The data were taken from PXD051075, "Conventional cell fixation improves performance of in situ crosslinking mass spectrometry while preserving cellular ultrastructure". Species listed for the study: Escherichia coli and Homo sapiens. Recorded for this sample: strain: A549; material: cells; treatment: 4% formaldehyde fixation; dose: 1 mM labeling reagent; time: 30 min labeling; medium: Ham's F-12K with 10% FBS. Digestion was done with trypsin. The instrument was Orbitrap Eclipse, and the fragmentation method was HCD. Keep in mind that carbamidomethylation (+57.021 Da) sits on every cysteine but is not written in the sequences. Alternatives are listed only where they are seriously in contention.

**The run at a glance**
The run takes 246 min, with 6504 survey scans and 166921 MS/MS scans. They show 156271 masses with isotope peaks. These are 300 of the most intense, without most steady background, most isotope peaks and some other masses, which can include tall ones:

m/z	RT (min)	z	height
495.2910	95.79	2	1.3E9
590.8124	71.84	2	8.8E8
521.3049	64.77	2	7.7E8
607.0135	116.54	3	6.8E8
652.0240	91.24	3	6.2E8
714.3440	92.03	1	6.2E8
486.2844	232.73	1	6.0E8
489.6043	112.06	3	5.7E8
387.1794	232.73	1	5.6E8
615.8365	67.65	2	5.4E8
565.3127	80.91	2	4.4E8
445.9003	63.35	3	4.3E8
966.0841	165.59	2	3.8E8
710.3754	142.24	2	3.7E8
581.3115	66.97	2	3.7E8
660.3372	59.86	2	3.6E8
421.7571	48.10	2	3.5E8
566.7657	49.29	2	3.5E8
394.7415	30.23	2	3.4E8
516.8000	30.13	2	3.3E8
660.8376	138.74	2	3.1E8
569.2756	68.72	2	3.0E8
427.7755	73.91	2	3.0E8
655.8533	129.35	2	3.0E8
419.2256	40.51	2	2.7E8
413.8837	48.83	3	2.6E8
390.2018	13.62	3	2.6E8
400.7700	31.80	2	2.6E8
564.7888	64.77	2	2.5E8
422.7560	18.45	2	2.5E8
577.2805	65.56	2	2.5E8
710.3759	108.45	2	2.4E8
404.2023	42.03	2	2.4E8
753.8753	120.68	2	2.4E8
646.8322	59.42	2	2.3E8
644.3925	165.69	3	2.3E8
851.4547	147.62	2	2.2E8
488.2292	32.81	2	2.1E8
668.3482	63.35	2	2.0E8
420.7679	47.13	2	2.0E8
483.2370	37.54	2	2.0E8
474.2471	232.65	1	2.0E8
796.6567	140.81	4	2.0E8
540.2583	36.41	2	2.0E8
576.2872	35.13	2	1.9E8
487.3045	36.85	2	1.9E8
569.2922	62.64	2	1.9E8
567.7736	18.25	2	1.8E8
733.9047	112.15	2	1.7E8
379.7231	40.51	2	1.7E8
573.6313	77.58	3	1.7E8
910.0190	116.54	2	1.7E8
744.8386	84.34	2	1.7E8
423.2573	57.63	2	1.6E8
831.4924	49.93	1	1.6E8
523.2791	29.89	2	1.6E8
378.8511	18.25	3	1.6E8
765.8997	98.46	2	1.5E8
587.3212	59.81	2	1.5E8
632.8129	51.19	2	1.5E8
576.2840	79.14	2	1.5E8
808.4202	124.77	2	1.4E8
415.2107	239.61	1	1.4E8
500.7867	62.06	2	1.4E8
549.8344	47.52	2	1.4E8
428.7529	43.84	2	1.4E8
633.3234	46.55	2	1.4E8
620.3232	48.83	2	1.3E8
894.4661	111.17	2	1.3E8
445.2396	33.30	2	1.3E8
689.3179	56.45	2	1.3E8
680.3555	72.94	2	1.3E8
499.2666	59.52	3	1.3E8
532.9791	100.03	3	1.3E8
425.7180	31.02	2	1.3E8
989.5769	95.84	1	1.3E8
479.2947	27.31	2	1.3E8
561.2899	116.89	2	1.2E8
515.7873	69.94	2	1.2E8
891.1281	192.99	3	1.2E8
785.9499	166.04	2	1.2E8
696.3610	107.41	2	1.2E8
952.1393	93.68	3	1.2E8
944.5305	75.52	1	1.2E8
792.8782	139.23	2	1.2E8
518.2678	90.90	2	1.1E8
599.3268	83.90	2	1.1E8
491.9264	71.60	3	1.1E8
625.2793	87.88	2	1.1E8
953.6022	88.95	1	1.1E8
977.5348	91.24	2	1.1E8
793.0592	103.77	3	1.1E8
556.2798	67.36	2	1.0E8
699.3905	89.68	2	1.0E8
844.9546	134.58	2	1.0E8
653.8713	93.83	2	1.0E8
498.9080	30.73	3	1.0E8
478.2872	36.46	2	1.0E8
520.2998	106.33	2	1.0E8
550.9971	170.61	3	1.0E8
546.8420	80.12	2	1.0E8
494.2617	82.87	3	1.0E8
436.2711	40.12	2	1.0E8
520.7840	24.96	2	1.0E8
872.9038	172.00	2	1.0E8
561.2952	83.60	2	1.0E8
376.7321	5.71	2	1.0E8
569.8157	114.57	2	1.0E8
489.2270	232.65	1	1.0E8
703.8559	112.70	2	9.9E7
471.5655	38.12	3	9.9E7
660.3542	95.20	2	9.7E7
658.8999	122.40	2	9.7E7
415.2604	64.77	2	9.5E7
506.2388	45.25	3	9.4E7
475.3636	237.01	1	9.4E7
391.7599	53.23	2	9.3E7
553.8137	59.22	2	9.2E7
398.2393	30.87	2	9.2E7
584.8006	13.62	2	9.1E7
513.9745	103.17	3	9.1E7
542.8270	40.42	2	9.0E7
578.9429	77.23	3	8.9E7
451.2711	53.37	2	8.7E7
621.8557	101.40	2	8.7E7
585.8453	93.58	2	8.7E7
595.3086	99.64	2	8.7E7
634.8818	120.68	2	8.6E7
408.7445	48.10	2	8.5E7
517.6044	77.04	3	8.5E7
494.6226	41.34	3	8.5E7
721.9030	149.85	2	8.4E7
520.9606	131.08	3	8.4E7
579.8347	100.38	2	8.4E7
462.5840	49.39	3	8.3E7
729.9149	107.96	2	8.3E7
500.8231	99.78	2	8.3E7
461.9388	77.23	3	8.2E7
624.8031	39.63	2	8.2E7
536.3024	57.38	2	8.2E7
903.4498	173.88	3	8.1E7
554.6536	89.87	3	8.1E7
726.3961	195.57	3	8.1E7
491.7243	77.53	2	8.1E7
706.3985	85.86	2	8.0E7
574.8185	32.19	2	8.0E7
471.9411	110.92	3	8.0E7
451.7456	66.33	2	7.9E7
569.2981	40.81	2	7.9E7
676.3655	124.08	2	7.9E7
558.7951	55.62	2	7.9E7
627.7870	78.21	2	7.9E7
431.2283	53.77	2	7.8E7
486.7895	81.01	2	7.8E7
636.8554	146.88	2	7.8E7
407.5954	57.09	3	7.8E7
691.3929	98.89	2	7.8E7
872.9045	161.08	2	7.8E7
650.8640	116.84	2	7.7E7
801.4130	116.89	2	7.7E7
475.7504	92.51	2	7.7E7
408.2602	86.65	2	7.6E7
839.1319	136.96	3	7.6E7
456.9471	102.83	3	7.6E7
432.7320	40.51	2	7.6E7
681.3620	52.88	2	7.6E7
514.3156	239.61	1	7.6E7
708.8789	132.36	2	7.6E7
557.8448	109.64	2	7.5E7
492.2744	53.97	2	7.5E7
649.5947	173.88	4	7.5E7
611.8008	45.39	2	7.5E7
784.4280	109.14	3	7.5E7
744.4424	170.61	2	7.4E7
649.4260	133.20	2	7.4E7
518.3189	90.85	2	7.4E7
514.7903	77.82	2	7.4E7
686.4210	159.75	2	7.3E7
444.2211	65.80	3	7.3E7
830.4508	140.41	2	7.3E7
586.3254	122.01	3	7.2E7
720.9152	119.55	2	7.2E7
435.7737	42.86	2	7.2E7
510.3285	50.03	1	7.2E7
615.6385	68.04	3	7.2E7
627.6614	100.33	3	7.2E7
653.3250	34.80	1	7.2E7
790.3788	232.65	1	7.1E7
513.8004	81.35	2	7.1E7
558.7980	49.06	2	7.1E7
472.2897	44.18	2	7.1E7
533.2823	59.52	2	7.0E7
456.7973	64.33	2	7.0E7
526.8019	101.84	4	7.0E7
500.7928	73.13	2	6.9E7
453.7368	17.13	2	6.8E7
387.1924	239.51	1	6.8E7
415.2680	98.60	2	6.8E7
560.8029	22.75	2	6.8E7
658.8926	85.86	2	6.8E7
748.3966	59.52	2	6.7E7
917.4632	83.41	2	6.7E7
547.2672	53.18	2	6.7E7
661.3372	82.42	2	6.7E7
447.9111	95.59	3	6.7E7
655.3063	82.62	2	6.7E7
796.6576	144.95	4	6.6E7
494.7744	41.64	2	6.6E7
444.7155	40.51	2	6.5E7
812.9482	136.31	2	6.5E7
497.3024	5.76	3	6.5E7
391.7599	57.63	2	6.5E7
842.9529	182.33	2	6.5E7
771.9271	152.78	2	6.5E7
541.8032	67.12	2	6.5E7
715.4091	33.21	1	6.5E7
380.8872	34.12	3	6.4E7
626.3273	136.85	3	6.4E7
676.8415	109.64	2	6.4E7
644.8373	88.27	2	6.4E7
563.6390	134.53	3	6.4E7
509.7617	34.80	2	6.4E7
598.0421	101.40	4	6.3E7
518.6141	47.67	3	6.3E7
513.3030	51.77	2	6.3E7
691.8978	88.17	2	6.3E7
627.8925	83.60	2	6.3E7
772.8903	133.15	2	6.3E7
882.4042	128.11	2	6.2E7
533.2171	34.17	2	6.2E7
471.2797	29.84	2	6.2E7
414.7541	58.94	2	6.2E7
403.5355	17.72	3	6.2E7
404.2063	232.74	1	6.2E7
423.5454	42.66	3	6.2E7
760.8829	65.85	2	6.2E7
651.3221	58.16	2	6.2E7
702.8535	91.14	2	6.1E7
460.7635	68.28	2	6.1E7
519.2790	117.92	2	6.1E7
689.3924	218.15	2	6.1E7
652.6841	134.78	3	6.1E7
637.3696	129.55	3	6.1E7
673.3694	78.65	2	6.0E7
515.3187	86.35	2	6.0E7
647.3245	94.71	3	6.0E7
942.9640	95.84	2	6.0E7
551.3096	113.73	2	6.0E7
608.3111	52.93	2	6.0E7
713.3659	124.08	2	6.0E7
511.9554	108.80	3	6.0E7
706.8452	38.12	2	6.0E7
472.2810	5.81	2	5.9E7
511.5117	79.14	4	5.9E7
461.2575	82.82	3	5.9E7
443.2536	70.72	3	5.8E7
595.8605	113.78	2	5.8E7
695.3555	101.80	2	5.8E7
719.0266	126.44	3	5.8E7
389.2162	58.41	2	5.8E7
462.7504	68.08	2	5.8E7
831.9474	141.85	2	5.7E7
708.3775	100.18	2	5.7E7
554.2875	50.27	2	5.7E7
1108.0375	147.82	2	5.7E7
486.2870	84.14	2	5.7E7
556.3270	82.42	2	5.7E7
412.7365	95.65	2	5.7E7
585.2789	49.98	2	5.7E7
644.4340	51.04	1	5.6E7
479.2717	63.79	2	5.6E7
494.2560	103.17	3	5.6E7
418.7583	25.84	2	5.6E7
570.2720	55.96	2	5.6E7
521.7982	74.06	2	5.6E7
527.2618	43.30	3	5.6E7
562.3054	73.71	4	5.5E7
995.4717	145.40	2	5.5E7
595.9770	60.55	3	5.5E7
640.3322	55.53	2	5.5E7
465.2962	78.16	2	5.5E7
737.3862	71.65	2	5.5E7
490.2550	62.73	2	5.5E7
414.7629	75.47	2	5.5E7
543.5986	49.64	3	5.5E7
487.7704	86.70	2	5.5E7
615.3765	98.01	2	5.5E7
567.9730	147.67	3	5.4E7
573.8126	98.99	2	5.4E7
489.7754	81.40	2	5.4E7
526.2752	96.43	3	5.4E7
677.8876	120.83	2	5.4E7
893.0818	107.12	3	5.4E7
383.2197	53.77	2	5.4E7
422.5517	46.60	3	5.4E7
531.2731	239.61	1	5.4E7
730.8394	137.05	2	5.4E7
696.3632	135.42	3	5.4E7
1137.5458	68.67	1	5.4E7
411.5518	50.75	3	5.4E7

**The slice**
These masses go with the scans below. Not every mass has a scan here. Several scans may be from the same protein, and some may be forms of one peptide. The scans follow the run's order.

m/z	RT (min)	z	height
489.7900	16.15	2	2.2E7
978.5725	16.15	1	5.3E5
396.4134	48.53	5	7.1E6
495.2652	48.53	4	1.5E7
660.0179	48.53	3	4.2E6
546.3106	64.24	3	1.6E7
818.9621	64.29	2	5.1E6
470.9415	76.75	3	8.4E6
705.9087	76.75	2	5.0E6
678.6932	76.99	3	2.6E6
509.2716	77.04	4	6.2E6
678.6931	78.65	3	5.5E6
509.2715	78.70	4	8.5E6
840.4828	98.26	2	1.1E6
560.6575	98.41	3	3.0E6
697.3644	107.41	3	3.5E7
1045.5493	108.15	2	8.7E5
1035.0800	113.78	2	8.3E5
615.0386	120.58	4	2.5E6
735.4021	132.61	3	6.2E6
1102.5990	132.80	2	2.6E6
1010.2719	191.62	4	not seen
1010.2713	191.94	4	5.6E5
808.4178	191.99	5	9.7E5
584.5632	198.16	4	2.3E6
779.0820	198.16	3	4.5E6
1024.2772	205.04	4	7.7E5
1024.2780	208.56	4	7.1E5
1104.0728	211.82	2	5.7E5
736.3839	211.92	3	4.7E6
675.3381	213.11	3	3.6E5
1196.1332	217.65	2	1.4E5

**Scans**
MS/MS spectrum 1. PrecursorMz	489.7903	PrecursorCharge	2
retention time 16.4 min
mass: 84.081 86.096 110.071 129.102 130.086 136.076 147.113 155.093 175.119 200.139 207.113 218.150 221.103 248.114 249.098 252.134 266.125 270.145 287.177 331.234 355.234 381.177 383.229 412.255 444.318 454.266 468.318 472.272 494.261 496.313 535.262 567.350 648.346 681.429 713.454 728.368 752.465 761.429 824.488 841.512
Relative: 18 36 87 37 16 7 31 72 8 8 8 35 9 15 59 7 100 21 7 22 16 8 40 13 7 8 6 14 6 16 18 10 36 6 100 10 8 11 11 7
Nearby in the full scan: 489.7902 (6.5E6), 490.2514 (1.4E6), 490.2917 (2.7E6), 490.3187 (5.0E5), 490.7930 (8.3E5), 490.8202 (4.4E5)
Candidate: HQPTAIIAK - 99%
Protein: Transketolase (TKT, P29401)
Fragment assignments: y1 147.113, y2 218.150, y3 331.234, y4 444.318, y7 713.454, y8 841.512, b2 266.125, b5 535.262, b6 648.346, b7 761.429, y1-H2O 129.102, y1-NH3 130.086, y2-H2O 200.139, y8-NH3 824.488, y8-H2O++ 412.255, b2-H2O 248.114, b2-NH3 249.098, PTA-H2O internal 252.134, PTA internal 270.145, PTAI internal 383.229, PTAII internal 496.313, PTAIIA internal 567.350, imm(K-NH3) 84.081, imm(L/I) 86.096, imm(H) 110.071

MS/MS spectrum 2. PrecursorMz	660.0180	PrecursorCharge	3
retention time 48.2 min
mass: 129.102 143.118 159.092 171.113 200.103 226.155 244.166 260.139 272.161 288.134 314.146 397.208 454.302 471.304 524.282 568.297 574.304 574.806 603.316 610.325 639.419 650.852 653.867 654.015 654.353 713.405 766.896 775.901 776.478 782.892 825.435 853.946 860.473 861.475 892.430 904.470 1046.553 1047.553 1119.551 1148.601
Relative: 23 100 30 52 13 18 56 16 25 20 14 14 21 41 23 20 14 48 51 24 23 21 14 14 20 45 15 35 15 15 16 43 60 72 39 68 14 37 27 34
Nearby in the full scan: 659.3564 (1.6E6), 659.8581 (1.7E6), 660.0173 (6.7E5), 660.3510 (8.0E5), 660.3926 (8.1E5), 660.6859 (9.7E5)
Candidate: GITGVEDKESWHGKPLPK - 99%
Protein: Transketolase (TKT, P29401)
Fragment assignments: y2 244.166, y4 454.302, y6 639.419, y7 776.478, y11++ 653.867, y13++ 775.901, y14++ 825.435, y15++ 853.946, y16++ 904.470, y16+++ 603.316, b2 171.113, b3 272.161, y1-H2O 129.102, y2-H2O 226.155, y13-H2O++ 766.896, a2 143.118, prec-H2O+++ 654.015, imm(W) 159.092, prec-H2O+++ iso1 654.353

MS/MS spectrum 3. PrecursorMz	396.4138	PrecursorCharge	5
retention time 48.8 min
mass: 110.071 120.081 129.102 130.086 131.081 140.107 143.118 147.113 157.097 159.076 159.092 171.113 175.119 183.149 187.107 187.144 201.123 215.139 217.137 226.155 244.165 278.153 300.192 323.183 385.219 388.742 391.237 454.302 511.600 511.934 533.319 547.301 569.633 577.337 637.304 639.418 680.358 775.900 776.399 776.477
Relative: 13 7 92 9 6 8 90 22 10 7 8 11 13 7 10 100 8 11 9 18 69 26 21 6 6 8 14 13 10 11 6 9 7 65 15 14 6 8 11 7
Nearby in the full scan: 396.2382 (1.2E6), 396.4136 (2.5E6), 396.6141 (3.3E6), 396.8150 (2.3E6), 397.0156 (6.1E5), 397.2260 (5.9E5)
Same neutral mass as scan 2, at another charge. Shared peaks include that scan's b2, y2, y4, y6, y7 and y13++.
Candidate: GITGVEDKESWHGKPLPK - 90%
Protein: Transketolase (TKT, P29401)
Fragment assignments: y1 147.113, y2 244.165, y4 454.302, y6 639.418, y7 776.477, y7++ 388.742, y13++ 775.900, y15+++ 569.633, b2 171.113, y1-H2O 129.102, y1-NH3 130.086, y2-H2O 226.155, a2 143.118, HGK internal 323.183, imm(H) 110.071, imm(W) 159.092, y13++ iso1 776.399

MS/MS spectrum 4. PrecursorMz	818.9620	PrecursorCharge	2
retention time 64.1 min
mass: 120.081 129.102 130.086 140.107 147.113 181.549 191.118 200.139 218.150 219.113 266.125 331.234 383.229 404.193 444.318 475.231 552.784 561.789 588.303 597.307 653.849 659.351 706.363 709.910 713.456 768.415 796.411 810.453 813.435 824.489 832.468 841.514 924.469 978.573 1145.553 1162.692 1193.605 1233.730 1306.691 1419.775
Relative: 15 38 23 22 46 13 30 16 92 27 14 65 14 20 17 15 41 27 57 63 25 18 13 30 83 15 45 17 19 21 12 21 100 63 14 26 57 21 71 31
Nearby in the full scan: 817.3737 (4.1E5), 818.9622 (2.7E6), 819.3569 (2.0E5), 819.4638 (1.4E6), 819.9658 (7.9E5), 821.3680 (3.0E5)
Relative to scan 1, this peptide measures about 658.34 Da heavier. Recurring here: scan 1's y1, y2, y3, y4, y7 and y8. Shifted by that mass: scan 1's b2 to 924.469 (b8 here), b5 to 1193.605 (b11 here), b6 to 1306.691 (b12 here), b7 to 1419.775 (b13 here).
Candidate: AFGQAK(prop)HQPTAIIAK - 90%
Protein: Transketolase (TKT, P29401)
Fragment assignments: y1 147.113, y2 218.150, y3 331.234, y4 444.318, y7 713.456, y8 841.514, y9 978.573, y10 1162.692, y11 1233.730, y13++ 709.910, b2 219.113, b4 404.193, b5 475.231, b6 659.351, b7 796.411, b8 924.469, b10++ 561.789, b11 1193.605, b11++ 597.307, b12 1306.691, b12++ 653.849, b13 1419.775, y1-H2O 129.102, y1-NH3 130.086, y2-H2O 200.139, y8-NH3 824.489, b10-H2O++ 552.784, b11-H2O++ 588.303, a2 191.118, a7 768.415, prec-NH3++ 810.453, HQ internal 266.125, PTAI internal 383.229, imm(F) 120.081

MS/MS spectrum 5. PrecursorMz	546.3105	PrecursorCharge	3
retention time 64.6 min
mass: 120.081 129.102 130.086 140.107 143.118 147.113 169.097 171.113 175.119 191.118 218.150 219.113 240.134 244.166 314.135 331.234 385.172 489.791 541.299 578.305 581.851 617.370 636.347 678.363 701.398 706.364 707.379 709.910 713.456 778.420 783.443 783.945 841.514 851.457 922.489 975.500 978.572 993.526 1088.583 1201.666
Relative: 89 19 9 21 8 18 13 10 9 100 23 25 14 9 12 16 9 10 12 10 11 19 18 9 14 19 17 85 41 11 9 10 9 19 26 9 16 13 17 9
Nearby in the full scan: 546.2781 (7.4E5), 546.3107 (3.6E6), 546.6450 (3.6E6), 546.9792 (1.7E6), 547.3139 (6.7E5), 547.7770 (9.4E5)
Same neutral mass as scan 4, in a different charge state and at about the same time. Recurring here: scan 4's b2, y1, y2, y3, y7, y8, y9 and y13++.
Candidate: AFGQAK(prop)HQPTAIIAK - 90%
Protein: Transketolase (TKT, P29401)
Fragment assignments: y1 147.113, y2 218.150, y3 331.234, y7 713.456, y8 841.514, y9 978.572, y9++ 489.791, y10++ 581.851, y11++ 617.370, y13++ 709.910, y14++ 783.443, b2 219.113, y1-H2O 129.102, y1-NH3 130.086, a2 191.118, imm(F) 120.081, y14++ iso1 783.945

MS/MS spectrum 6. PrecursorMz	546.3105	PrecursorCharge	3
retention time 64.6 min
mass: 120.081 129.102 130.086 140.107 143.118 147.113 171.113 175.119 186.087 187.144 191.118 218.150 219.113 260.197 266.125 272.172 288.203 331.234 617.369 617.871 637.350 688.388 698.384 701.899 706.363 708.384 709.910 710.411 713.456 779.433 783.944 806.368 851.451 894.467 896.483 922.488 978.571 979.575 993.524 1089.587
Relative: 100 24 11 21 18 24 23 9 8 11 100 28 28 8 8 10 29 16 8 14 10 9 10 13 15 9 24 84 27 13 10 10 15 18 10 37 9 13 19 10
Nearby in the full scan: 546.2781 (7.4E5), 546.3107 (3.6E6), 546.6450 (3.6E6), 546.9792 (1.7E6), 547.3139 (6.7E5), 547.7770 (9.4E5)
The same precursor as scan 5 and at about the same time. Shared peaks include that scan's b2, y1, y2, y3, y7, y9, y11++ and y13++.
Candidate: AFGQAK(prop)HQPTAIIAK - 90%
Protein: Transketolase (TKT, P29401)
Fragment assignments: y1 147.113, y2 218.150, y3 331.234, y7 713.456, y9 978.571, y11++ 617.369, y13++ 709.910, b2 219.113, y1-H2O 129.102, y1-NH3 130.086, a2 191.118, GQ internal 186.087, HQ internal 266.125, imm(F) 120.081

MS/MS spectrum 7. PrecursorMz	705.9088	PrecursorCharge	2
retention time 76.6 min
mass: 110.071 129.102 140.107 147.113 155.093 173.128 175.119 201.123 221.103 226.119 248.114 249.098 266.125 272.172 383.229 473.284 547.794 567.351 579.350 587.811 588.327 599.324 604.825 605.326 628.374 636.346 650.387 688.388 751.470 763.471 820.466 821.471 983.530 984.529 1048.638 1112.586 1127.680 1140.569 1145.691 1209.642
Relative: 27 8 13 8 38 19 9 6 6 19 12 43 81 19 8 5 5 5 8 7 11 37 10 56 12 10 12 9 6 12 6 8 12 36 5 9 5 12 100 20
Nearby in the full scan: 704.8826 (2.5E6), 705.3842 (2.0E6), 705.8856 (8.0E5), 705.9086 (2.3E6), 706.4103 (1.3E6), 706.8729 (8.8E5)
Relative to scan 1, the neutral mass is about 432.24 Da heavier. The peaks in common include scan 1's b2 and y1. Moved by the same mass: that scan's y2 to 650.387 (y5 here), y3 to 763.471 (y6 here), y7 to 1145.691 (y10 here).
Candidate: HQPTAIIAK(prop)TFK - 85%
Protein: Transketolase (TKT, P29401)
Fragment assignments: y1 147.113, y4 579.350, y5 650.387, y6 763.471, y9 1048.638, y10 1145.691, b2 266.125, y1-H2O 129.102, y10-H2O 1127.680, y11-H2O++ 628.374, b2-H2O 248.114, b2-NH3 249.098, QP internal 226.119, PTAI internal 383.229, PTAIIA internal 567.351, imm(H) 110.071

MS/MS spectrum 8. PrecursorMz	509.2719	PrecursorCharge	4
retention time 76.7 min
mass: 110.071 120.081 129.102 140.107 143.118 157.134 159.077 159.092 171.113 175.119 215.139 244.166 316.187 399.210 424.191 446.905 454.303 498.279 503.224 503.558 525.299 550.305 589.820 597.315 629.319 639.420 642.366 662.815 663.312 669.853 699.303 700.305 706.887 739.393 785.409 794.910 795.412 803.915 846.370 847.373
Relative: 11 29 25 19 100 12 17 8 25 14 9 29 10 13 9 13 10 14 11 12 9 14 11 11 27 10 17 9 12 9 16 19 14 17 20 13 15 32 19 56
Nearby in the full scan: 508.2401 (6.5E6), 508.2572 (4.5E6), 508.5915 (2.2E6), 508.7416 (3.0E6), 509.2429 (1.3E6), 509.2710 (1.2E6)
Candidate: GITGVEDK(prop)ESWHGKPLPK - 40%
Protein: Transketolase (TKT, P29401), if the peptide is right
Fragment assignments: y2 244.166, y4 454.303, y6 639.420, y9++ 525.299, y10++ 589.820, y12++ 739.393, y13++ 803.915, b2 171.113, y1-H2O 129.102, y13-H2O++ 794.910, a2 143.118, imm(H) 110.071, imm(W) 159.092, y13-H2O++ iso1 795.412

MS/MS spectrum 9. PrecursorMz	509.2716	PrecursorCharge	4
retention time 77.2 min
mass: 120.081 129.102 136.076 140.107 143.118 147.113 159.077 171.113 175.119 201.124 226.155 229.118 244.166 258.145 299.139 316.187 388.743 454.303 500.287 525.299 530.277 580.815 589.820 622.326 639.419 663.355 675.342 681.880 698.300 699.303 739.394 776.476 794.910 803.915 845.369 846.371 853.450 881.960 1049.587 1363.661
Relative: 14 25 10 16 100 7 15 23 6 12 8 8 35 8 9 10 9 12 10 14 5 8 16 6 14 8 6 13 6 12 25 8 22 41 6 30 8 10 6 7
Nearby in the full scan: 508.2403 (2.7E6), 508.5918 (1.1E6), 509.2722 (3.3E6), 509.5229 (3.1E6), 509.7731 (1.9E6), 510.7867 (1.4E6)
Against scan 3, this peptide measures about 56.02 Da heavier. Recurring here: that scan's b2, y1, y2, y4, y6, y7 and y7++. Moved by the same mass, divided by the ion's charge: that scan's y13++ to 803.915.
Candidate: GITGVEDK(prop)ESWHGKPLPK - 90%
Protein: Transketolase (TKT, P29401)
Fragment assignments: y1 147.113, y2 244.166, y4 454.303, y6 639.419, y7 776.476, y7++ 388.743, y9 1049.587, y9++ 525.299, y10++ 589.820, y11++ 681.880, y12++ 739.394, y13++ 803.915, y14++ 853.450, y15++ 881.960, b2 171.113, y1-H2O 129.102, y2-H2O 226.155, y10-H2O++ 580.815, y13-H2O++ 794.910, a2 143.118, TG internal 159.077, VE-CO internal 201.124, VE internal 229.118, TGV internal 258.145

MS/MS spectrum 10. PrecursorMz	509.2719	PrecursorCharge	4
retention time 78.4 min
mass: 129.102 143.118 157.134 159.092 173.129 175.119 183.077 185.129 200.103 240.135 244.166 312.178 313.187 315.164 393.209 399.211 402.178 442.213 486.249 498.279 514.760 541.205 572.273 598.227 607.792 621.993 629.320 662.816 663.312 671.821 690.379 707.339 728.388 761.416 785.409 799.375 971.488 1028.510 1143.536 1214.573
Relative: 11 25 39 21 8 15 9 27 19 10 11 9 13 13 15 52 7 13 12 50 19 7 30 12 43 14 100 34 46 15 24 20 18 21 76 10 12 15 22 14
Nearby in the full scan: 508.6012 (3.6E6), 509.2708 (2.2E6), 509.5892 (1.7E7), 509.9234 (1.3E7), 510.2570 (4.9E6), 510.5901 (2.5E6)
Candidate: no confident match

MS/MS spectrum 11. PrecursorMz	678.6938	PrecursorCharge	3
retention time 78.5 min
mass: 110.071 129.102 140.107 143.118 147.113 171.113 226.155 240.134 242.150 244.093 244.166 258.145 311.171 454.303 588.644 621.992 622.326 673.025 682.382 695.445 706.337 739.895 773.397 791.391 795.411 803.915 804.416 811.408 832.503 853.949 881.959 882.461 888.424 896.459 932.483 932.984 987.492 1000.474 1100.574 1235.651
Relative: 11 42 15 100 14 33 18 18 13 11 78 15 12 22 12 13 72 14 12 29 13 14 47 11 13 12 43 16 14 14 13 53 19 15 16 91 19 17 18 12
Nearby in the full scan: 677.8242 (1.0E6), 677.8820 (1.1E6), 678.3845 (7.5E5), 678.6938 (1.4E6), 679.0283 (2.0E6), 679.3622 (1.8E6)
Candidate: GITGVEDKESWHGK(prop)PLPK - 40%
Protein: Transketolase (TKT, P29401), if the peptide is right
Fragment assignments: y1 147.113, y2 244.166, y4 454.303, y6 695.445, y7 832.503, y13++ 803.915, y15++ 881.959, y16++ 932.483, y16+++ 621.992, b2 171.113, y1-H2O 129.102, y2-H2O 226.155, b4-H2O 311.171, a2 143.118, TGV-H2O internal 240.134, TGV internal 258.145, imm(H) 110.071

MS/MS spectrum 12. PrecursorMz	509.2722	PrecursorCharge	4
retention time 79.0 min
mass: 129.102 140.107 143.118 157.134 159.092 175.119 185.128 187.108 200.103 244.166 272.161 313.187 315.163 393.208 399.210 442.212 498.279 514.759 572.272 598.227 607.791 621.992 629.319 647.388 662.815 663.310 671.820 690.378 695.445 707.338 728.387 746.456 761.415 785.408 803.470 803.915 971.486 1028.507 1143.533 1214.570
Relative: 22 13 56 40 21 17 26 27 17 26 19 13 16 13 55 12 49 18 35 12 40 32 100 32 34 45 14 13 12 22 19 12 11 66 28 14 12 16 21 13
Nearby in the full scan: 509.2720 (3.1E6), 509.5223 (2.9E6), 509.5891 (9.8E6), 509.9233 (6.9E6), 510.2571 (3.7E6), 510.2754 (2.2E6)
Candidate: GITGVEDKESWHGK(prop)PLPK - 35%
Protein: Transketolase (TKT, P29401), if the peptide is right
Fragment assignments: y2 244.166, y6 695.445, y13++ 803.915, y16+++ 621.992, b3 272.161, y1-H2O 129.102, a2 143.118, imm(W) 159.092

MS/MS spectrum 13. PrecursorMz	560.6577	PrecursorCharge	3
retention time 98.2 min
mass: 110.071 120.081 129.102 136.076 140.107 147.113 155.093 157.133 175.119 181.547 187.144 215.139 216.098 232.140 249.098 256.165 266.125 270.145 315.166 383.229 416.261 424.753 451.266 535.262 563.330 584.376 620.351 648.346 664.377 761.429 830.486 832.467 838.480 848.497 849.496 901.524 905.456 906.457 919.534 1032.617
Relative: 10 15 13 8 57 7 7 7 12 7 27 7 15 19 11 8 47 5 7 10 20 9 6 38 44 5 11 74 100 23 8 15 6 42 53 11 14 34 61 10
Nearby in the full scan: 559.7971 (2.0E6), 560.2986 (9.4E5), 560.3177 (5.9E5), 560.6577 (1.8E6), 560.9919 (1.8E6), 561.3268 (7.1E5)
Relative to scan 7, the neutral mass is about 269.15 Da heavier. Shared peaks include that scan's b2. Shifted by that mass: scan 7's y1 to 416.261 (y3 here), y4 to 848.497 (y6 here), y5 to 919.534 (y7 here), y6 to 1032.617 (y8 here).
Candidate: HQPTAIIAK(prop)TFK(prop)GR - 90%
Protein: Transketolase (TKT, P29401)
Fragment assignments: y1 175.119, y2 232.140, y3 416.261, y4 563.330, y5 664.377, y6 848.497, y6++ 424.753, y7 919.534, y8 1032.617, b2 266.125, b5 535.262, b6 648.346, b7 761.429, b8 832.467, y6-H2O 830.486, y7-H2O 901.524, y7-H2O++ 451.266, b2-NH3 249.098, a6 620.351, AK(prop) internal 256.165, PTA internal 270.145, PTAI internal 383.229, imm(H) 110.071, imm(F) 120.081

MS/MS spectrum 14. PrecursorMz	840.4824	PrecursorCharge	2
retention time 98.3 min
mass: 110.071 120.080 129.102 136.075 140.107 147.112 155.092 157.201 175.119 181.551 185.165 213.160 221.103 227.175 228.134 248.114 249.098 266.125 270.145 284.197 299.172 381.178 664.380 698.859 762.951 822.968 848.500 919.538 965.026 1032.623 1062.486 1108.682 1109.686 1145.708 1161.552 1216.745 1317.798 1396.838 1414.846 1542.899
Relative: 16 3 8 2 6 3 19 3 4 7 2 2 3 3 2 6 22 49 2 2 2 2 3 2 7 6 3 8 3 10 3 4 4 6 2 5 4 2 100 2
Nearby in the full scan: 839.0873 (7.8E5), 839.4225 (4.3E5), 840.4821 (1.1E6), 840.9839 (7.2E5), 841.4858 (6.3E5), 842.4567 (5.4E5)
Same neutral mass as scan 13, in a different charge state and at about the same time. Shared peaks include that scan's b2, y1, y5, y6, y7 and y8.
Candidate: HQPTAIIAK(prop)TFK(prop)GR - 90%
Protein: Transketolase (TKT, P29401)
Fragment assignments: y1 175.119, y5 664.380, y6 848.500, y7 919.538, y8 1032.623, y9 1145.708, y10 1216.745, y11 1317.798, y12 1414.846, y13 1542.899, b2 266.125, y12-H2O 1396.838, y13-H2O++ 762.951, b2-H2O 248.114, b2-NH3 249.098, II internal 227.175, PTA internal 270.145, imm(H) 110.071, imm(F) 120.080

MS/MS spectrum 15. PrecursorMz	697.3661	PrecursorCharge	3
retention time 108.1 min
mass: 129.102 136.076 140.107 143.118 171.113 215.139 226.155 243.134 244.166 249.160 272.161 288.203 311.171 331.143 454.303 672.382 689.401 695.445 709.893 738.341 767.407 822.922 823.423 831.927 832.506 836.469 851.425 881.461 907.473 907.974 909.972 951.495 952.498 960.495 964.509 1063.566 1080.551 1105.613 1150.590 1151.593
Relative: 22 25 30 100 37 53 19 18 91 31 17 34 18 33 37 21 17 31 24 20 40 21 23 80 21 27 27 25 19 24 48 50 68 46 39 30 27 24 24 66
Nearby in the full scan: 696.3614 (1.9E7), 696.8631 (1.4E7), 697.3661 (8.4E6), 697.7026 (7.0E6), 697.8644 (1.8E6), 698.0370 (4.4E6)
Compared with scan 9, this peptide measures about 56.02 Da heavier. Shared peaks include that scan's b2, y2 and y4. Moved by the same mass, divided by the ion's charge: that scan's y6 to 695.445, y7 to 832.506, y9 to 1105.613, y11++ to 709.893, y12++ to 767.407.
Candidate: GITGVEDK(prop)ESWHGK(prop)PLPK - 90%
Protein: Transketolase (TKT, P29401)
Fragment assignments: y2 244.166, y4 454.303, y6 695.445, y7 832.506, y9 1105.613, y11++ 709.893, y12++ 767.407, y13++ 831.927, y14++ 881.461, y15++ 909.972, y16++ 960.495, b2 171.113, b3 272.161, y1-H2O 129.102, y2-H2O 226.155, y13-H2O++ 822.922, y16-H2O++ 951.495, b4-H2O 311.171, a2 143.118, IT internal 215.139, y13-H2O++ iso1 823.423

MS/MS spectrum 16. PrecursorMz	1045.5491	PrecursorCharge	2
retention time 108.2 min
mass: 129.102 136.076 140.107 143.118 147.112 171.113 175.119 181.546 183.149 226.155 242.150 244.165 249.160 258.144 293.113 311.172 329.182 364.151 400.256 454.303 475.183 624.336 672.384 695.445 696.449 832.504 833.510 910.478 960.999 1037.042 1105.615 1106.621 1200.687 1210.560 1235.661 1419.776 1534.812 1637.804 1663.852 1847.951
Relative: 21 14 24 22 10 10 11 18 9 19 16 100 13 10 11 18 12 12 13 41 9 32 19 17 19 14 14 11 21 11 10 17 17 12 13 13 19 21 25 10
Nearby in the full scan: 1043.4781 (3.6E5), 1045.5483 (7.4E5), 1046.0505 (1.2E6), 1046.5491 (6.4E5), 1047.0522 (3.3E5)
Candidate: GITGVEDK(prop)ESWHGK(prop)PLPK - 40%
Protein: Transketolase (TKT, P29401), if the peptide is right
Fragment assignments: y1 147.112, y2 244.165, y4 454.303, y6 695.445, y7 832.504, y9 1105.615, b2 171.113, b4 329.182, y1-H2O 129.102, y2-H2O 226.155, b4-H2O 311.172, a2 143.118, prec-NH3++ 1037.042, TGV internal 258.144, y7 iso1 833.510

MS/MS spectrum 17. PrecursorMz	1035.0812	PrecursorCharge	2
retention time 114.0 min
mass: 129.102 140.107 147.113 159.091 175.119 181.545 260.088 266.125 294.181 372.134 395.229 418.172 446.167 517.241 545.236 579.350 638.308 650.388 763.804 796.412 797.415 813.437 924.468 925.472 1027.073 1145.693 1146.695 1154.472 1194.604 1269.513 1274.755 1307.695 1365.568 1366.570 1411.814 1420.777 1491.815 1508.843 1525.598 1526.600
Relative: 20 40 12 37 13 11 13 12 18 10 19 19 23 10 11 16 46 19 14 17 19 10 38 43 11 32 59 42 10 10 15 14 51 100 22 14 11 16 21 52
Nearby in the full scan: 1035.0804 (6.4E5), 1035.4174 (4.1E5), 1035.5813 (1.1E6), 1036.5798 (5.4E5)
Candidate: AFGQAK(prop)HQPTAIIAK(prop)TFK - 30%
Protein: Transketolase (TKT, P29401), if the peptide is right
Fragment assignments: y1 147.113, y2 294.181, y3 395.229, y4 579.350, y5 650.388, y10 1145.693, b7 796.412, b8 924.468, y1-H2O 129.102, b8 iso1 925.472

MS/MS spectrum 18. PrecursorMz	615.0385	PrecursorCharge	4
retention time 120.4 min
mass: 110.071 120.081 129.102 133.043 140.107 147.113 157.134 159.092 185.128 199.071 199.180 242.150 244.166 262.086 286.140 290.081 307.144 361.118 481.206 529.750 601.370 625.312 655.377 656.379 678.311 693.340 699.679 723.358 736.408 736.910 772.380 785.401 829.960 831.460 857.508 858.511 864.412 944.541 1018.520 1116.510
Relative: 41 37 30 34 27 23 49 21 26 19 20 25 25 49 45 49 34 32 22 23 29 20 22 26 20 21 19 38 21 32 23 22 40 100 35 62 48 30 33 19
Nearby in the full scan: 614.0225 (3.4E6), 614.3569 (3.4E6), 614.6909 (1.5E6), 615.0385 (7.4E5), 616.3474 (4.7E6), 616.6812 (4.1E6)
Candidate: CEAFGWHAIIVDGHSVEELCK - 90%
Protein: Transketolase (TKT, P29401)
Fragment assignments: y1 147.113, y2 307.144, y5 678.311, y7 864.412, y9++ 529.750, y12++ 693.340, y14++ 785.401, y18+++ 699.679, y19+++ 723.358, b2 290.081, b3 361.118, y1-H2O 129.102, a1 133.043, a2 262.086, imm(H) 110.071, imm(F) 120.081, imm(W) 159.092

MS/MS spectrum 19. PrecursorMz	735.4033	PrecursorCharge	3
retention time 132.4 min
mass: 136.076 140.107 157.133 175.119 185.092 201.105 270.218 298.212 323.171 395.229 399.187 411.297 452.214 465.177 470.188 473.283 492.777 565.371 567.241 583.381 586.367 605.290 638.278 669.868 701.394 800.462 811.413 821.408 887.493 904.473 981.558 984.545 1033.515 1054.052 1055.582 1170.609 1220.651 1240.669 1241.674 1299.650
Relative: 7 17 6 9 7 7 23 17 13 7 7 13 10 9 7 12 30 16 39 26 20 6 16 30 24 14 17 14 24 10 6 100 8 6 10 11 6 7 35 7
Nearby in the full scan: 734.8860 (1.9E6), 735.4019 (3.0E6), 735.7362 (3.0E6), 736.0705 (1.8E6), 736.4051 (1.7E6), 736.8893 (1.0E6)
Candidate: K(prop)ILATPPQEDAPSVDIANIR - 80%; (prop)-KILATPPQEDAPSVDIANIR - 5%
Protein: Transketolase (TKT, P29401)
Fragment assignments, assuming the first: y1 175.119, y4 473.283, y5 586.367, y6 701.394, y7 800.462, y8 887.493, y9 984.545, y9++ 492.777, y10 1055.582, y11 1170.609, y12 1299.650, y15++ 811.413, b2 298.212, b3 411.297, b5 583.381, b11 1220.651, b5-H2O 565.371, a1 157.133, a2 270.218, PS internal 185.092, PPQ internal 323.171, PSVD internal 399.187, PPQE internal 452.214, PQED internal 470.188, PPQED internal 567.241, PPQEDA internal 638.278

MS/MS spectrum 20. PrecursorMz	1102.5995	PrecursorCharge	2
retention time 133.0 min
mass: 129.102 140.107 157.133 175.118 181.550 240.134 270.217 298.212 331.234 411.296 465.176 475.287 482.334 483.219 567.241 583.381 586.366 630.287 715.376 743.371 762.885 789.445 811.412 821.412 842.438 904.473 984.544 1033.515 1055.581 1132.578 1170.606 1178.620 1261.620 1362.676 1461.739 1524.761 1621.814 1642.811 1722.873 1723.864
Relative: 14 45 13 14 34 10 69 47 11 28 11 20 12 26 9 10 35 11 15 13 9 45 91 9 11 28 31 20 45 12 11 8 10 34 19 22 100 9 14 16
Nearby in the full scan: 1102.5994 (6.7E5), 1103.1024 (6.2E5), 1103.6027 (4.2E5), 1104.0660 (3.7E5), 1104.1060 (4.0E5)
Candidate: K(prop)ILATPPQEDAPSVDIANIR - 90%
Protein: Transketolase (TKT, P29401)
Fragment assignments: y1 175.118, y5 586.366, y9 984.544, y10 1055.581, y11 1170.606, y14 1524.761, y14++ 762.885, y15 1621.814, y15++ 811.412, y16 1722.873, b2 298.212, b3 411.296, b4 482.334, b5 583.381, b10-NH3 1132.578, a1 157.133, a2 270.217, PPQED internal 567.241, y16 iso1 1723.864

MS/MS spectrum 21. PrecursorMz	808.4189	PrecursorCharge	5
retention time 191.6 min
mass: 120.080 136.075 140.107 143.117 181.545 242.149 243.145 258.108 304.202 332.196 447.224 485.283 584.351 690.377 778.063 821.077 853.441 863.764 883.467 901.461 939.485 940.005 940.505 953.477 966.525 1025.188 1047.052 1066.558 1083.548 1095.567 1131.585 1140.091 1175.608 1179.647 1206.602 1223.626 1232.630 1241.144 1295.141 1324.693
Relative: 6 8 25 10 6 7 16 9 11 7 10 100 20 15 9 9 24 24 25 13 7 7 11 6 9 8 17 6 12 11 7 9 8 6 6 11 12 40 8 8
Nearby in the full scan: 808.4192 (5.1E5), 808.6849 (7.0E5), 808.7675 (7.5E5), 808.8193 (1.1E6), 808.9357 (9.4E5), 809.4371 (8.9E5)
Candidate: GITGVEDKESWHGKPLPK(prop)NMAEQIIQEIYSQIQSK - 15%; GITGVEDK(prop)ESWHGKPLPKNMAEQIIQEIYSQIQSK - 10%; GITGVEDKESWHGK(prop)PLPKNMAEQIIQEIYSQIQSK - 10%
Protein: Transketolase (TKT, P29401), if the peptide is right
Fragment assignments, assuming the first: y6 690.377, y7 853.441, y8 966.525, y9 1095.567, y10 1223.626, b21+++ 778.063, b22+++ 821.077, b23++ 1295.141, b23+++ 863.764, b24+++ 901.461, y10-NH3 1206.602, a2 143.117, imm(Y) 136.075

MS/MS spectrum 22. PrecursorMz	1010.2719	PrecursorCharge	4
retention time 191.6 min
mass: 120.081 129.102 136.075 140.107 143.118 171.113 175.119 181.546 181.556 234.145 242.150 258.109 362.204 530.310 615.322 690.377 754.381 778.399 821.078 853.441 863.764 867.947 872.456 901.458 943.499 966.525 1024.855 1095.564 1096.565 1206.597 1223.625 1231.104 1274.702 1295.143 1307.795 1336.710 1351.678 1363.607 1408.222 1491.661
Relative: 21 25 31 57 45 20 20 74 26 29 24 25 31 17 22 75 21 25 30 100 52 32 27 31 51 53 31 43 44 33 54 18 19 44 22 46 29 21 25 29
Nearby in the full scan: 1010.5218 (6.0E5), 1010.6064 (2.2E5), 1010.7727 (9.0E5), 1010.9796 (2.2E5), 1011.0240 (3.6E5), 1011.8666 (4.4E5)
Candidate: GITGVEDKESWHGKPLPK(prop)NMAEQIIQEIYSQIQSK - 25%; GITGVEDK(prop)ESWHGKPLPKNMAEQIIQEIYSQIQSK - 5%
Protein: Transketolase (TKT, P29401), if the peptide is right
Fragment assignments, assuming the first: y2 234.145, y3 362.204, y6 690.377, y7 853.441, y8 966.525, y9 1095.564, y10 1223.625, y11 1336.710, b2 171.113, b16++ 867.947, b20+++ 754.381, b22++ 1231.104, b22+++ 821.078, b23++ 1295.143, b23+++ 863.764, b24++ 1351.678, b24+++ 901.458, b25++ 1408.222, b27+++ 1024.855, y1-H2O 129.102, y10-NH3 1206.597, a2 143.118, QI internal 242.150, EQ internal 258.109, imm(Y) 136.075, y9 iso1 1096.565

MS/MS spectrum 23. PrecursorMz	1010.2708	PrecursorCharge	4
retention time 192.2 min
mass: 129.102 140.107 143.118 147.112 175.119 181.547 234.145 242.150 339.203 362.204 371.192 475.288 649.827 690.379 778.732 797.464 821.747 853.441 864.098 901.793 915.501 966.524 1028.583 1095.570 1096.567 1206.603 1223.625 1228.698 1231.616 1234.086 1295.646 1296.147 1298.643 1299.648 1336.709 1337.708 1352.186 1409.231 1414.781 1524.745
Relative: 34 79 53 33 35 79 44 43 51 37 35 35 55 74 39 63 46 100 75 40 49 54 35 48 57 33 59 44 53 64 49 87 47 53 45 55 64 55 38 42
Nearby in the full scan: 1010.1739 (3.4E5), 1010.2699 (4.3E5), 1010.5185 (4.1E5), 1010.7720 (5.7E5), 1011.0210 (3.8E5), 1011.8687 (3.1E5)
Candidate: GITGVEDKESWHGKPLPK(prop)NMAEQIIQEIYSQIQSK - 25%; GITGVEDK(prop)ESWHGKPLPKNMAEQIIQEIYSQIQSK - 5%
Protein: Transketolase (TKT, P29401), if the peptide is right
Fragment assignments, assuming the first: y1 147.112, y2 234.145, y3 362.204, y4 475.288, y6 690.379, y7 853.441, y8 966.524, y9 1095.570, y10 1223.625, y11 1336.709, b14 1524.745, y1-H2O 129.102, y10-NH3 1206.603, a2 143.118, EQI internal 371.192, y9 iso1 1096.567, y11 iso1 1337.708

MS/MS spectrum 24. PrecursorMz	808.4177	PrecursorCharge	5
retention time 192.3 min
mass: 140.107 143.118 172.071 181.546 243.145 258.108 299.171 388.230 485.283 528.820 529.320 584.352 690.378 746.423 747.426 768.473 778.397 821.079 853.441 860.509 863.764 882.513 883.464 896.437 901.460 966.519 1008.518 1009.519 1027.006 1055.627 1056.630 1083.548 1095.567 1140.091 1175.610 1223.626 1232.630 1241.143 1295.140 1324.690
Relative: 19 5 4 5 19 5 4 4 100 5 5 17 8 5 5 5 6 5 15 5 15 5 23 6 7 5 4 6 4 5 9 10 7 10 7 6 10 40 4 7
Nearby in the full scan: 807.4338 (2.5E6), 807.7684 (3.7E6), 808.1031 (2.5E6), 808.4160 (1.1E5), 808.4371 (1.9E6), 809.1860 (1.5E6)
Candidate: GITGVEDKESWHGKPLPK(prop)NMAEQIIQEIYSQIQSK - 15%; GITGVEDK(prop)ESWHGKPLPKNMAEQIIQEIYSQIQSK - 10%; GITGVEDKESWHGK(prop)PLPKNMAEQIIQEIYSQIQSK - 5%
Protein: Transketolase (TKT, P29401), if the peptide is right
Fragment assignments, assuming the first: y6 690.378, y7 853.441, y8 966.519, y9 1095.567, y10 1223.626, b22+++ 821.079, b23++ 1295.140, b23+++ 863.764, b24+++ 901.460, a2 143.118

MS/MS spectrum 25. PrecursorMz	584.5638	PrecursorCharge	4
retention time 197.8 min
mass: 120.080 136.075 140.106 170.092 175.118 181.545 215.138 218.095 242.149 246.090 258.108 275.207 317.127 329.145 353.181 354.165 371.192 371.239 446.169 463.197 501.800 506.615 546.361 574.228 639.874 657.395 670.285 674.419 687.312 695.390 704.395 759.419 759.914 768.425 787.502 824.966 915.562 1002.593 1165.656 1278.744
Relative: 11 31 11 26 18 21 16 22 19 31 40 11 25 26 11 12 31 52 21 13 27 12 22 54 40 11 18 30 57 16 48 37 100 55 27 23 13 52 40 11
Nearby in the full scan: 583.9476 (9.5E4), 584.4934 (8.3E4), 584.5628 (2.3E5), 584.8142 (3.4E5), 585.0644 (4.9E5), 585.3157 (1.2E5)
Candidate: NMAEQIIQEIYSQIQSK(prop)KK - 80%; NMAEQIIQEIYSQIQSKK(prop)K - 10%
Protein: Transketolase (TKT, P29401)
Fragment assignments, assuming the first: y2 275.207, y4 546.361, y5 674.419, y6 787.502, y7 915.562, y8 1002.593, y8++ 501.800, y9 1165.656, y10 1278.744, y10++ 639.874, y11++ 704.395, y12++ 768.425, y13++ 824.966, b2 246.090, b3 317.127, b4 446.169, b5 574.228, b6 687.312, y5-NH3 657.395, y11-H2O++ 695.390, y12-H2O++ 759.419, y12-NH3++ 759.914, b6-NH3 670.285, a2 218.095, QI internal 242.149, EQ internal 258.108, AEQ internal 329.145, EQI-H2O internal 353.181, EQI internal 371.192, imm(Y) 136.075

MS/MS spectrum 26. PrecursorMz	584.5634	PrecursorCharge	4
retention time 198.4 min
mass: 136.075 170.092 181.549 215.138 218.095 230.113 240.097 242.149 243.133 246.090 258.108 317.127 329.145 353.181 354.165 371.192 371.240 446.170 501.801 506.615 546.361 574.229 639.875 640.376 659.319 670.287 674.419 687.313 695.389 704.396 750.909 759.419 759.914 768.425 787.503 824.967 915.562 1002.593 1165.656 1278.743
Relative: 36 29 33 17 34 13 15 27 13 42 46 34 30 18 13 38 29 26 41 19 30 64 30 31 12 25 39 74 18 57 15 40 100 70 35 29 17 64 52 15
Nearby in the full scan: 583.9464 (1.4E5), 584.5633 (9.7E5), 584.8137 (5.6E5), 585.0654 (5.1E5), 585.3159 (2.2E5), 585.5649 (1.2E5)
Candidate: NMAEQIIQEIYSQIQSKK(prop)K - 45%; NMAEQIIQEIYSQIQSK(prop)KK - 45%
Protein: Transketolase (TKT, P29401)
Fragment assignments, assuming the first: y4 546.361, y5 674.419, y6 787.503, y7 915.562, y8 1002.593, y8++ 501.801, y9 1165.656, y10 1278.743, y10++ 639.875, y11++ 704.396, y12++ 768.425, y13++ 824.967, b2 246.090, b3 317.127, b4 446.170, b5 574.229, b6 687.313, y11-H2O++ 695.389, y12-H2O++ 759.419, y12-NH3++ 759.914, b6-NH3 670.287, a2 218.095, a6 659.319, EI-CO internal 215.138, EQ-CO internal 230.113, EQ-H2O internal 240.097, QI internal 242.149, EI internal 243.133, EQ internal 258.108, AEQ internal 329.145, EQI-H2O internal 353.181, EQI internal 371.192, imm(Y) 136.075, y10++ iso1 640.376

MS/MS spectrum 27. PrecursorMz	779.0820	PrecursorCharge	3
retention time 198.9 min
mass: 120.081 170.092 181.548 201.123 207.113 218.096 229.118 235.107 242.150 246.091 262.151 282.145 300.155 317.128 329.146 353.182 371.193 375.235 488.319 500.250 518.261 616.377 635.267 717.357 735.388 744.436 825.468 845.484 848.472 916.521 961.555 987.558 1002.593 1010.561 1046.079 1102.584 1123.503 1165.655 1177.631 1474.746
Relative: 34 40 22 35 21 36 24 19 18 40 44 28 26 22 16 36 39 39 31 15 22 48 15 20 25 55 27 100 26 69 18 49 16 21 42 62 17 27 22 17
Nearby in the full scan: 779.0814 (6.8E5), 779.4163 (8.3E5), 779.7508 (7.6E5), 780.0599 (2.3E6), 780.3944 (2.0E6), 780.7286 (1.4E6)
Candidate: NMAEQIIQEIYSQIQSK(prop)KK - 20%; NMAEQIIQEIYSQIQSKK(prop)K - 15%
Protein: Transketolase (TKT, P29401), if the peptide is right
Fragment assignments, assuming the first: y8 1002.593, y9 1165.655, b2 246.091, b3 317.128, y18-NH3++ 1102.584, a2 218.096

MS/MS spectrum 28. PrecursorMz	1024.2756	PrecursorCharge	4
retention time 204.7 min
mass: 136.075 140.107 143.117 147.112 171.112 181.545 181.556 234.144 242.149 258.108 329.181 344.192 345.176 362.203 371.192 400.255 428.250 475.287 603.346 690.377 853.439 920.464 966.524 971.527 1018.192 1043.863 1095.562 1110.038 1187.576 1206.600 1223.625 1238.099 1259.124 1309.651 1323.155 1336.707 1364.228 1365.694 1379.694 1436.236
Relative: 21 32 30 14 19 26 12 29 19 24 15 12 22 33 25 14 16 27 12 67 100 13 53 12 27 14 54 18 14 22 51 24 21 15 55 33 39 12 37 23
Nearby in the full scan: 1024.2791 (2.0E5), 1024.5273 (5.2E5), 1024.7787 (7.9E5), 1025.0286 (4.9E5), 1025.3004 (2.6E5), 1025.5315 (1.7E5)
Candidate: GITGVEDK(prop)ESWHGKPLPK(prop)NMAEQIIQEIYSQIQSK - 15%; GITGVEDK(prop)ESWHGK(prop)PLPKNMAEQIIQEIYSQIQSK - 10%; GITGVEDKESWHGK(prop)PLPK(prop)NMAEQIIQEIYSQIQSK - 10%
Protein: Transketolase (TKT, P29401), if the peptide is right
Fragment assignments, assuming the first: y1 147.112, y2 234.144, y3 362.203, y4 475.287, y5 603.346, y6 690.377, y7 853.439, y8 966.524, y9 1095.562, y10 1223.625, y11 1336.707, b2 171.112, b4 329.181, b5 428.250, b22++ 1259.124, b23++ 1323.155, b24++ 1379.694, b25++ 1436.236, y3-H2O 344.192, y3-NH3 345.176, y10-NH3 1206.600, a2 143.117, a5 400.255, QI internal 242.149, EQ internal 258.108, EQI internal 371.192, imm(Y) 136.075

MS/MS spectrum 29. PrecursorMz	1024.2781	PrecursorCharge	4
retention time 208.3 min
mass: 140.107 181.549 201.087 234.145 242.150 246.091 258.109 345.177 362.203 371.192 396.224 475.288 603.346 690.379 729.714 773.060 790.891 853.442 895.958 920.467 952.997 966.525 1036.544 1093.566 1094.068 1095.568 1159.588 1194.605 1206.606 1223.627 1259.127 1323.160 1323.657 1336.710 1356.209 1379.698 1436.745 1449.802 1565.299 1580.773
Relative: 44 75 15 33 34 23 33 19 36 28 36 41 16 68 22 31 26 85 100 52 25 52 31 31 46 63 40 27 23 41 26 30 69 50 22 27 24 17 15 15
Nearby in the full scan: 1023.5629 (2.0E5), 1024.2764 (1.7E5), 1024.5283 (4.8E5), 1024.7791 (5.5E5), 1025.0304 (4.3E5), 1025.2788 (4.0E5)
Candidate: GITGVEDKESWHGK(prop)PLPK(prop)NMAEQIIQEIYSQIQSK - 60%; GITGVEDK(prop)ESWHGKPLPK(prop)NMAEQIIQEIYSQIQSK - 25%
Protein: Transketolase (TKT, P29401)
Fragment assignments, assuming the first: y2 234.145, y3 362.203, y4 475.288, y5 603.346, y6 690.379, y7 853.442, y8 966.525, y9 1095.568, y10 1223.627, y11 1336.710, y12 1449.802, b14 1580.773, b14++ 790.891, b16++ 895.958, b18++ 1036.544, b19++ 1093.566, b20+++ 773.060, b21++ 1194.605, b22++ 1259.127, b23++ 1323.160, b24++ 1379.698, y3-NH3 345.177, y10-NH3 1206.606, AE internal 201.087, GK(prop) internal 242.150, NM internal 246.091, EQ internal 258.109, EQI internal 371.192, PK(prop)N internal 396.224, b19++ iso1 1094.068, b23++ iso1 1323.657

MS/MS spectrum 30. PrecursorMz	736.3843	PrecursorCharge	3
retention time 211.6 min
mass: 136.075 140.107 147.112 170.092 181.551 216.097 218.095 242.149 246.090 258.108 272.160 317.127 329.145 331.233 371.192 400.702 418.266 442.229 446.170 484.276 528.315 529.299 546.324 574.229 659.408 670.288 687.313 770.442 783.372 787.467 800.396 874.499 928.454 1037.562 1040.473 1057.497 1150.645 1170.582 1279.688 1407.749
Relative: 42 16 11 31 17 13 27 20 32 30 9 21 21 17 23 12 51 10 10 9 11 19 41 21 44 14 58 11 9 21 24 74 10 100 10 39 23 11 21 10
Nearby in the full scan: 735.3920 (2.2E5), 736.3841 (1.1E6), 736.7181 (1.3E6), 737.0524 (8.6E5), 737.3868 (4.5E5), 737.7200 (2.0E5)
Candidate: NMAEQIIQEIYSQIQSK(prop)K - 90%
Protein: Transketolase (TKT, P29401)
Fragment assignments: y1 147.112, y2 331.233, y3 418.266, y4 546.324, y5 659.408, y6 787.467, y7 874.499, y8 1037.562, y9 1150.645, y10 1279.688, y11 1407.749, b2 246.090, b3 317.127, b4 446.170, b5 574.229, b6 687.313, b7 800.396, b8 928.454, b9 1057.497, b10 1170.582, y4-H2O 528.315, y4-NH3 529.299, y6-NH3 770.442, b6-NH3 670.288, b7-NH3 783.372, b9-NH3 1040.473, a2 218.095, SQ internal 216.097, QI internal 242.149, EQ internal 258.108, SK(prop) internal 272.160, AEQ internal 329.145, EQI internal 371.192, AEQI internal 442.229, EQII internal 484.276, imm(Y) 136.075

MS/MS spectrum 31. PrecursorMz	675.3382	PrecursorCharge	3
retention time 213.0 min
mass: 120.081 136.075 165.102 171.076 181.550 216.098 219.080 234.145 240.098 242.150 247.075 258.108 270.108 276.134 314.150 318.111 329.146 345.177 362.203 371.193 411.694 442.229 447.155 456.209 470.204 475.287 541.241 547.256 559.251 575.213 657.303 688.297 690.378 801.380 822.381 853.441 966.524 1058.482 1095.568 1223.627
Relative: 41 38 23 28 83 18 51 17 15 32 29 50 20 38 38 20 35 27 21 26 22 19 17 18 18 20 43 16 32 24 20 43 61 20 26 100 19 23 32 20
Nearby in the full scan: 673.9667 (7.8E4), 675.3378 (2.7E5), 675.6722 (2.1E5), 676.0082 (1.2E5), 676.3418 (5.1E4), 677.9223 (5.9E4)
Candidate: N(deam)MAEQIIQEIYSQIQSK - 98%
Protein: Transketolase (TKT, P29401)
Fragment assignments: y2 234.145, y3 362.203, y4 475.287, y6 690.378, y7 853.441, y8 966.524, y9 1095.568, y10 1223.627, b2 247.075, b3 318.111, b4 447.155, b5 575.213, b6 688.297, b7 801.380, b9 1058.482, y3-NH3 345.177, a2 219.080, SQ internal 216.098, EQ-H2O internal 240.098, QI internal 242.150, EQ internal 258.108, AEQ internal 329.146, EQI internal 371.193, AEQI internal 442.229, imm(Y) 136.075

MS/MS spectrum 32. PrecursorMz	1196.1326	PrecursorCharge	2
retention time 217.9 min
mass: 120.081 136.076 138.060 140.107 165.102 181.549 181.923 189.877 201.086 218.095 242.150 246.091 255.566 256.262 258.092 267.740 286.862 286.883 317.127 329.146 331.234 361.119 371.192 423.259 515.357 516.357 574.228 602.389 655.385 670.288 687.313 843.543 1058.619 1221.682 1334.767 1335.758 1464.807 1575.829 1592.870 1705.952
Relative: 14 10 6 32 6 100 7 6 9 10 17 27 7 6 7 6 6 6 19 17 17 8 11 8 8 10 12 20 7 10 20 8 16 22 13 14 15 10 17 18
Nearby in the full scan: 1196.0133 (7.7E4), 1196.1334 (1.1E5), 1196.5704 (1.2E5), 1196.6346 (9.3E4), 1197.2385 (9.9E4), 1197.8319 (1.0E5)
Compared with scan 30, this peptide measures about 184.12 Da heavier. Shared peaks include that scan's b2, b3, b5, b6 and y2. Shifted by that mass: scan 30's y3 to 602.389 (y4 here), y7 to 1058.619 (y8 here), y8 to 1221.682 (y9 here), y9 to 1334.767 (y10 here).
Candidate: NMAEQIIQEIYSQIQSK(prop)K(prop)K - 80%; NMAEQIIQEIYSQIQSK(prop)KK(prop) - 5%
Protein: Transketolase (TKT, P29401)
Fragment assignments, assuming the first: y2 331.234, y3 515.357, y4 602.389, y8 1058.619, y9 1221.682, y10 1334.767, b2 246.091, b3 317.127, b5 574.228, b6 687.313, b6-NH3 670.288, a2 218.095, AEQ internal 329.146, EQI internal 371.192, imm(Y) 136.076

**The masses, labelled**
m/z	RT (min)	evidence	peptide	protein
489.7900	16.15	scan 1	HQPTAIIAK	TKT
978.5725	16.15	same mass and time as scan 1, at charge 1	HQPTAIIAK	TKT
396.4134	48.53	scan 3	GITGVEDKESWHGKPLPK	TKT
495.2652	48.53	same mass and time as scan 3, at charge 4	GITGVEDKESWHGKPLPK	TKT
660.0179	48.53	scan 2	GITGVEDKESWHGKPLPK	TKT
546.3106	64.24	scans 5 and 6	AFGQAK(prop)HQPTAIIAK	TKT
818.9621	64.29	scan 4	AFGQAK(prop)HQPTAIIAK	TKT
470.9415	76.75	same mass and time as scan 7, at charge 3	HQPTAIIAK(prop)TFK	TKT
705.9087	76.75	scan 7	HQPTAIIAK(prop)TFK	TKT
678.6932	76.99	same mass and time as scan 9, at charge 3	GITGVEDK(prop)ESWHGKPLPK	TKT
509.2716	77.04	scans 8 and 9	GITGVEDK(prop)ESWHGKPLPK	TKT
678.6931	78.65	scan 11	GITGVEDKESWHGK(prop)PLPK (only a guess)	TKT, if the peptide is right
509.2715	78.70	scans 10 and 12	GITGVEDKESWHGK(prop)PLPK (only a guess)	TKT, if the peptide is right
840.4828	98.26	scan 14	HQPTAIIAK(prop)TFK(prop)GR	TKT
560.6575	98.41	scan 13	HQPTAIIAK(prop)TFK(prop)GR	TKT
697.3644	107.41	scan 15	GITGVEDK(prop)ESWHGK(prop)PLPK	TKT
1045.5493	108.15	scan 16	GITGVEDK(prop)ESWHGK(prop)PLPK (only a guess)	TKT, if the peptide is right
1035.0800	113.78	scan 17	AFGQAK(prop)HQPTAIIAK(prop)TFK (only a guess)	TKT, if the peptide is right
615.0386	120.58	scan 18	CEAFGWHAIIVDGHSVEELCK	TKT
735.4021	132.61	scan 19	K(prop)ILATPPQEDAPSVDIANIR (site uncertain)	TKT
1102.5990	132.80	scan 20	K(prop)ILATPPQEDAPSVDIANIR	TKT
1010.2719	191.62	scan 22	GITGVEDKESWHGKPLPK(prop)NMAEQIIQEIYSQIQSK (only a guess)	TKT, if the peptide is right
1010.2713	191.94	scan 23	GITGVEDKESWHGKPLPK(prop)NMAEQIIQEIYSQIQSK (only a guess)	TKT, if the peptide is right
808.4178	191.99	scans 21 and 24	GITGVEDKESWHGKPLPK(prop)NMAEQIIQEIYSQIQSK (only a guess)	TKT, if the peptide is right
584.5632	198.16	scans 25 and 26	NMAEQIIQEIYSQIQSK(prop)KK (site uncertain)	TKT
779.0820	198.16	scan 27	NMAEQIIQEIYSQIQSK(prop)KK (only a guess)	TKT, if the peptide is right
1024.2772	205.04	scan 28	GITGVEDK(prop)ESWHGKPLPK(prop)NMAEQIIQEIYSQIQSK (only a guess)	TKT, if the peptide is right
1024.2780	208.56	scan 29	GITGVEDKESWHGK(prop)PLPK(prop)NMAEQIIQEIYSQIQSK (site uncertain)	TKT
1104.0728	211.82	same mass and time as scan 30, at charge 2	NMAEQIIQEIYSQIQSK(prop)K	TKT
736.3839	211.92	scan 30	NMAEQIIQEIYSQIQSK(prop)K	TKT
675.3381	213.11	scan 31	N(deam)MAEQIIQEIYSQIQSK	TKT
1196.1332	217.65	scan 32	NMAEQIIQEIYSQIQSK(prop)K(prop)K (site uncertain)	TKT

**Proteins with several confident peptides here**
- Scans 1, 2, 3, 4, 5, 6, 7, 9, 13, 14, 15, 18, 19, 20, 25, 26, 29, 30, 31 and 32: 11 peptides of Transketolase (TKT, P29401). These scans cover residues 206-302 of its 623 residues. Scans 8, 11, 12, 16, 17, 21, 22, 23, 24, 27 and 28 may belong here too.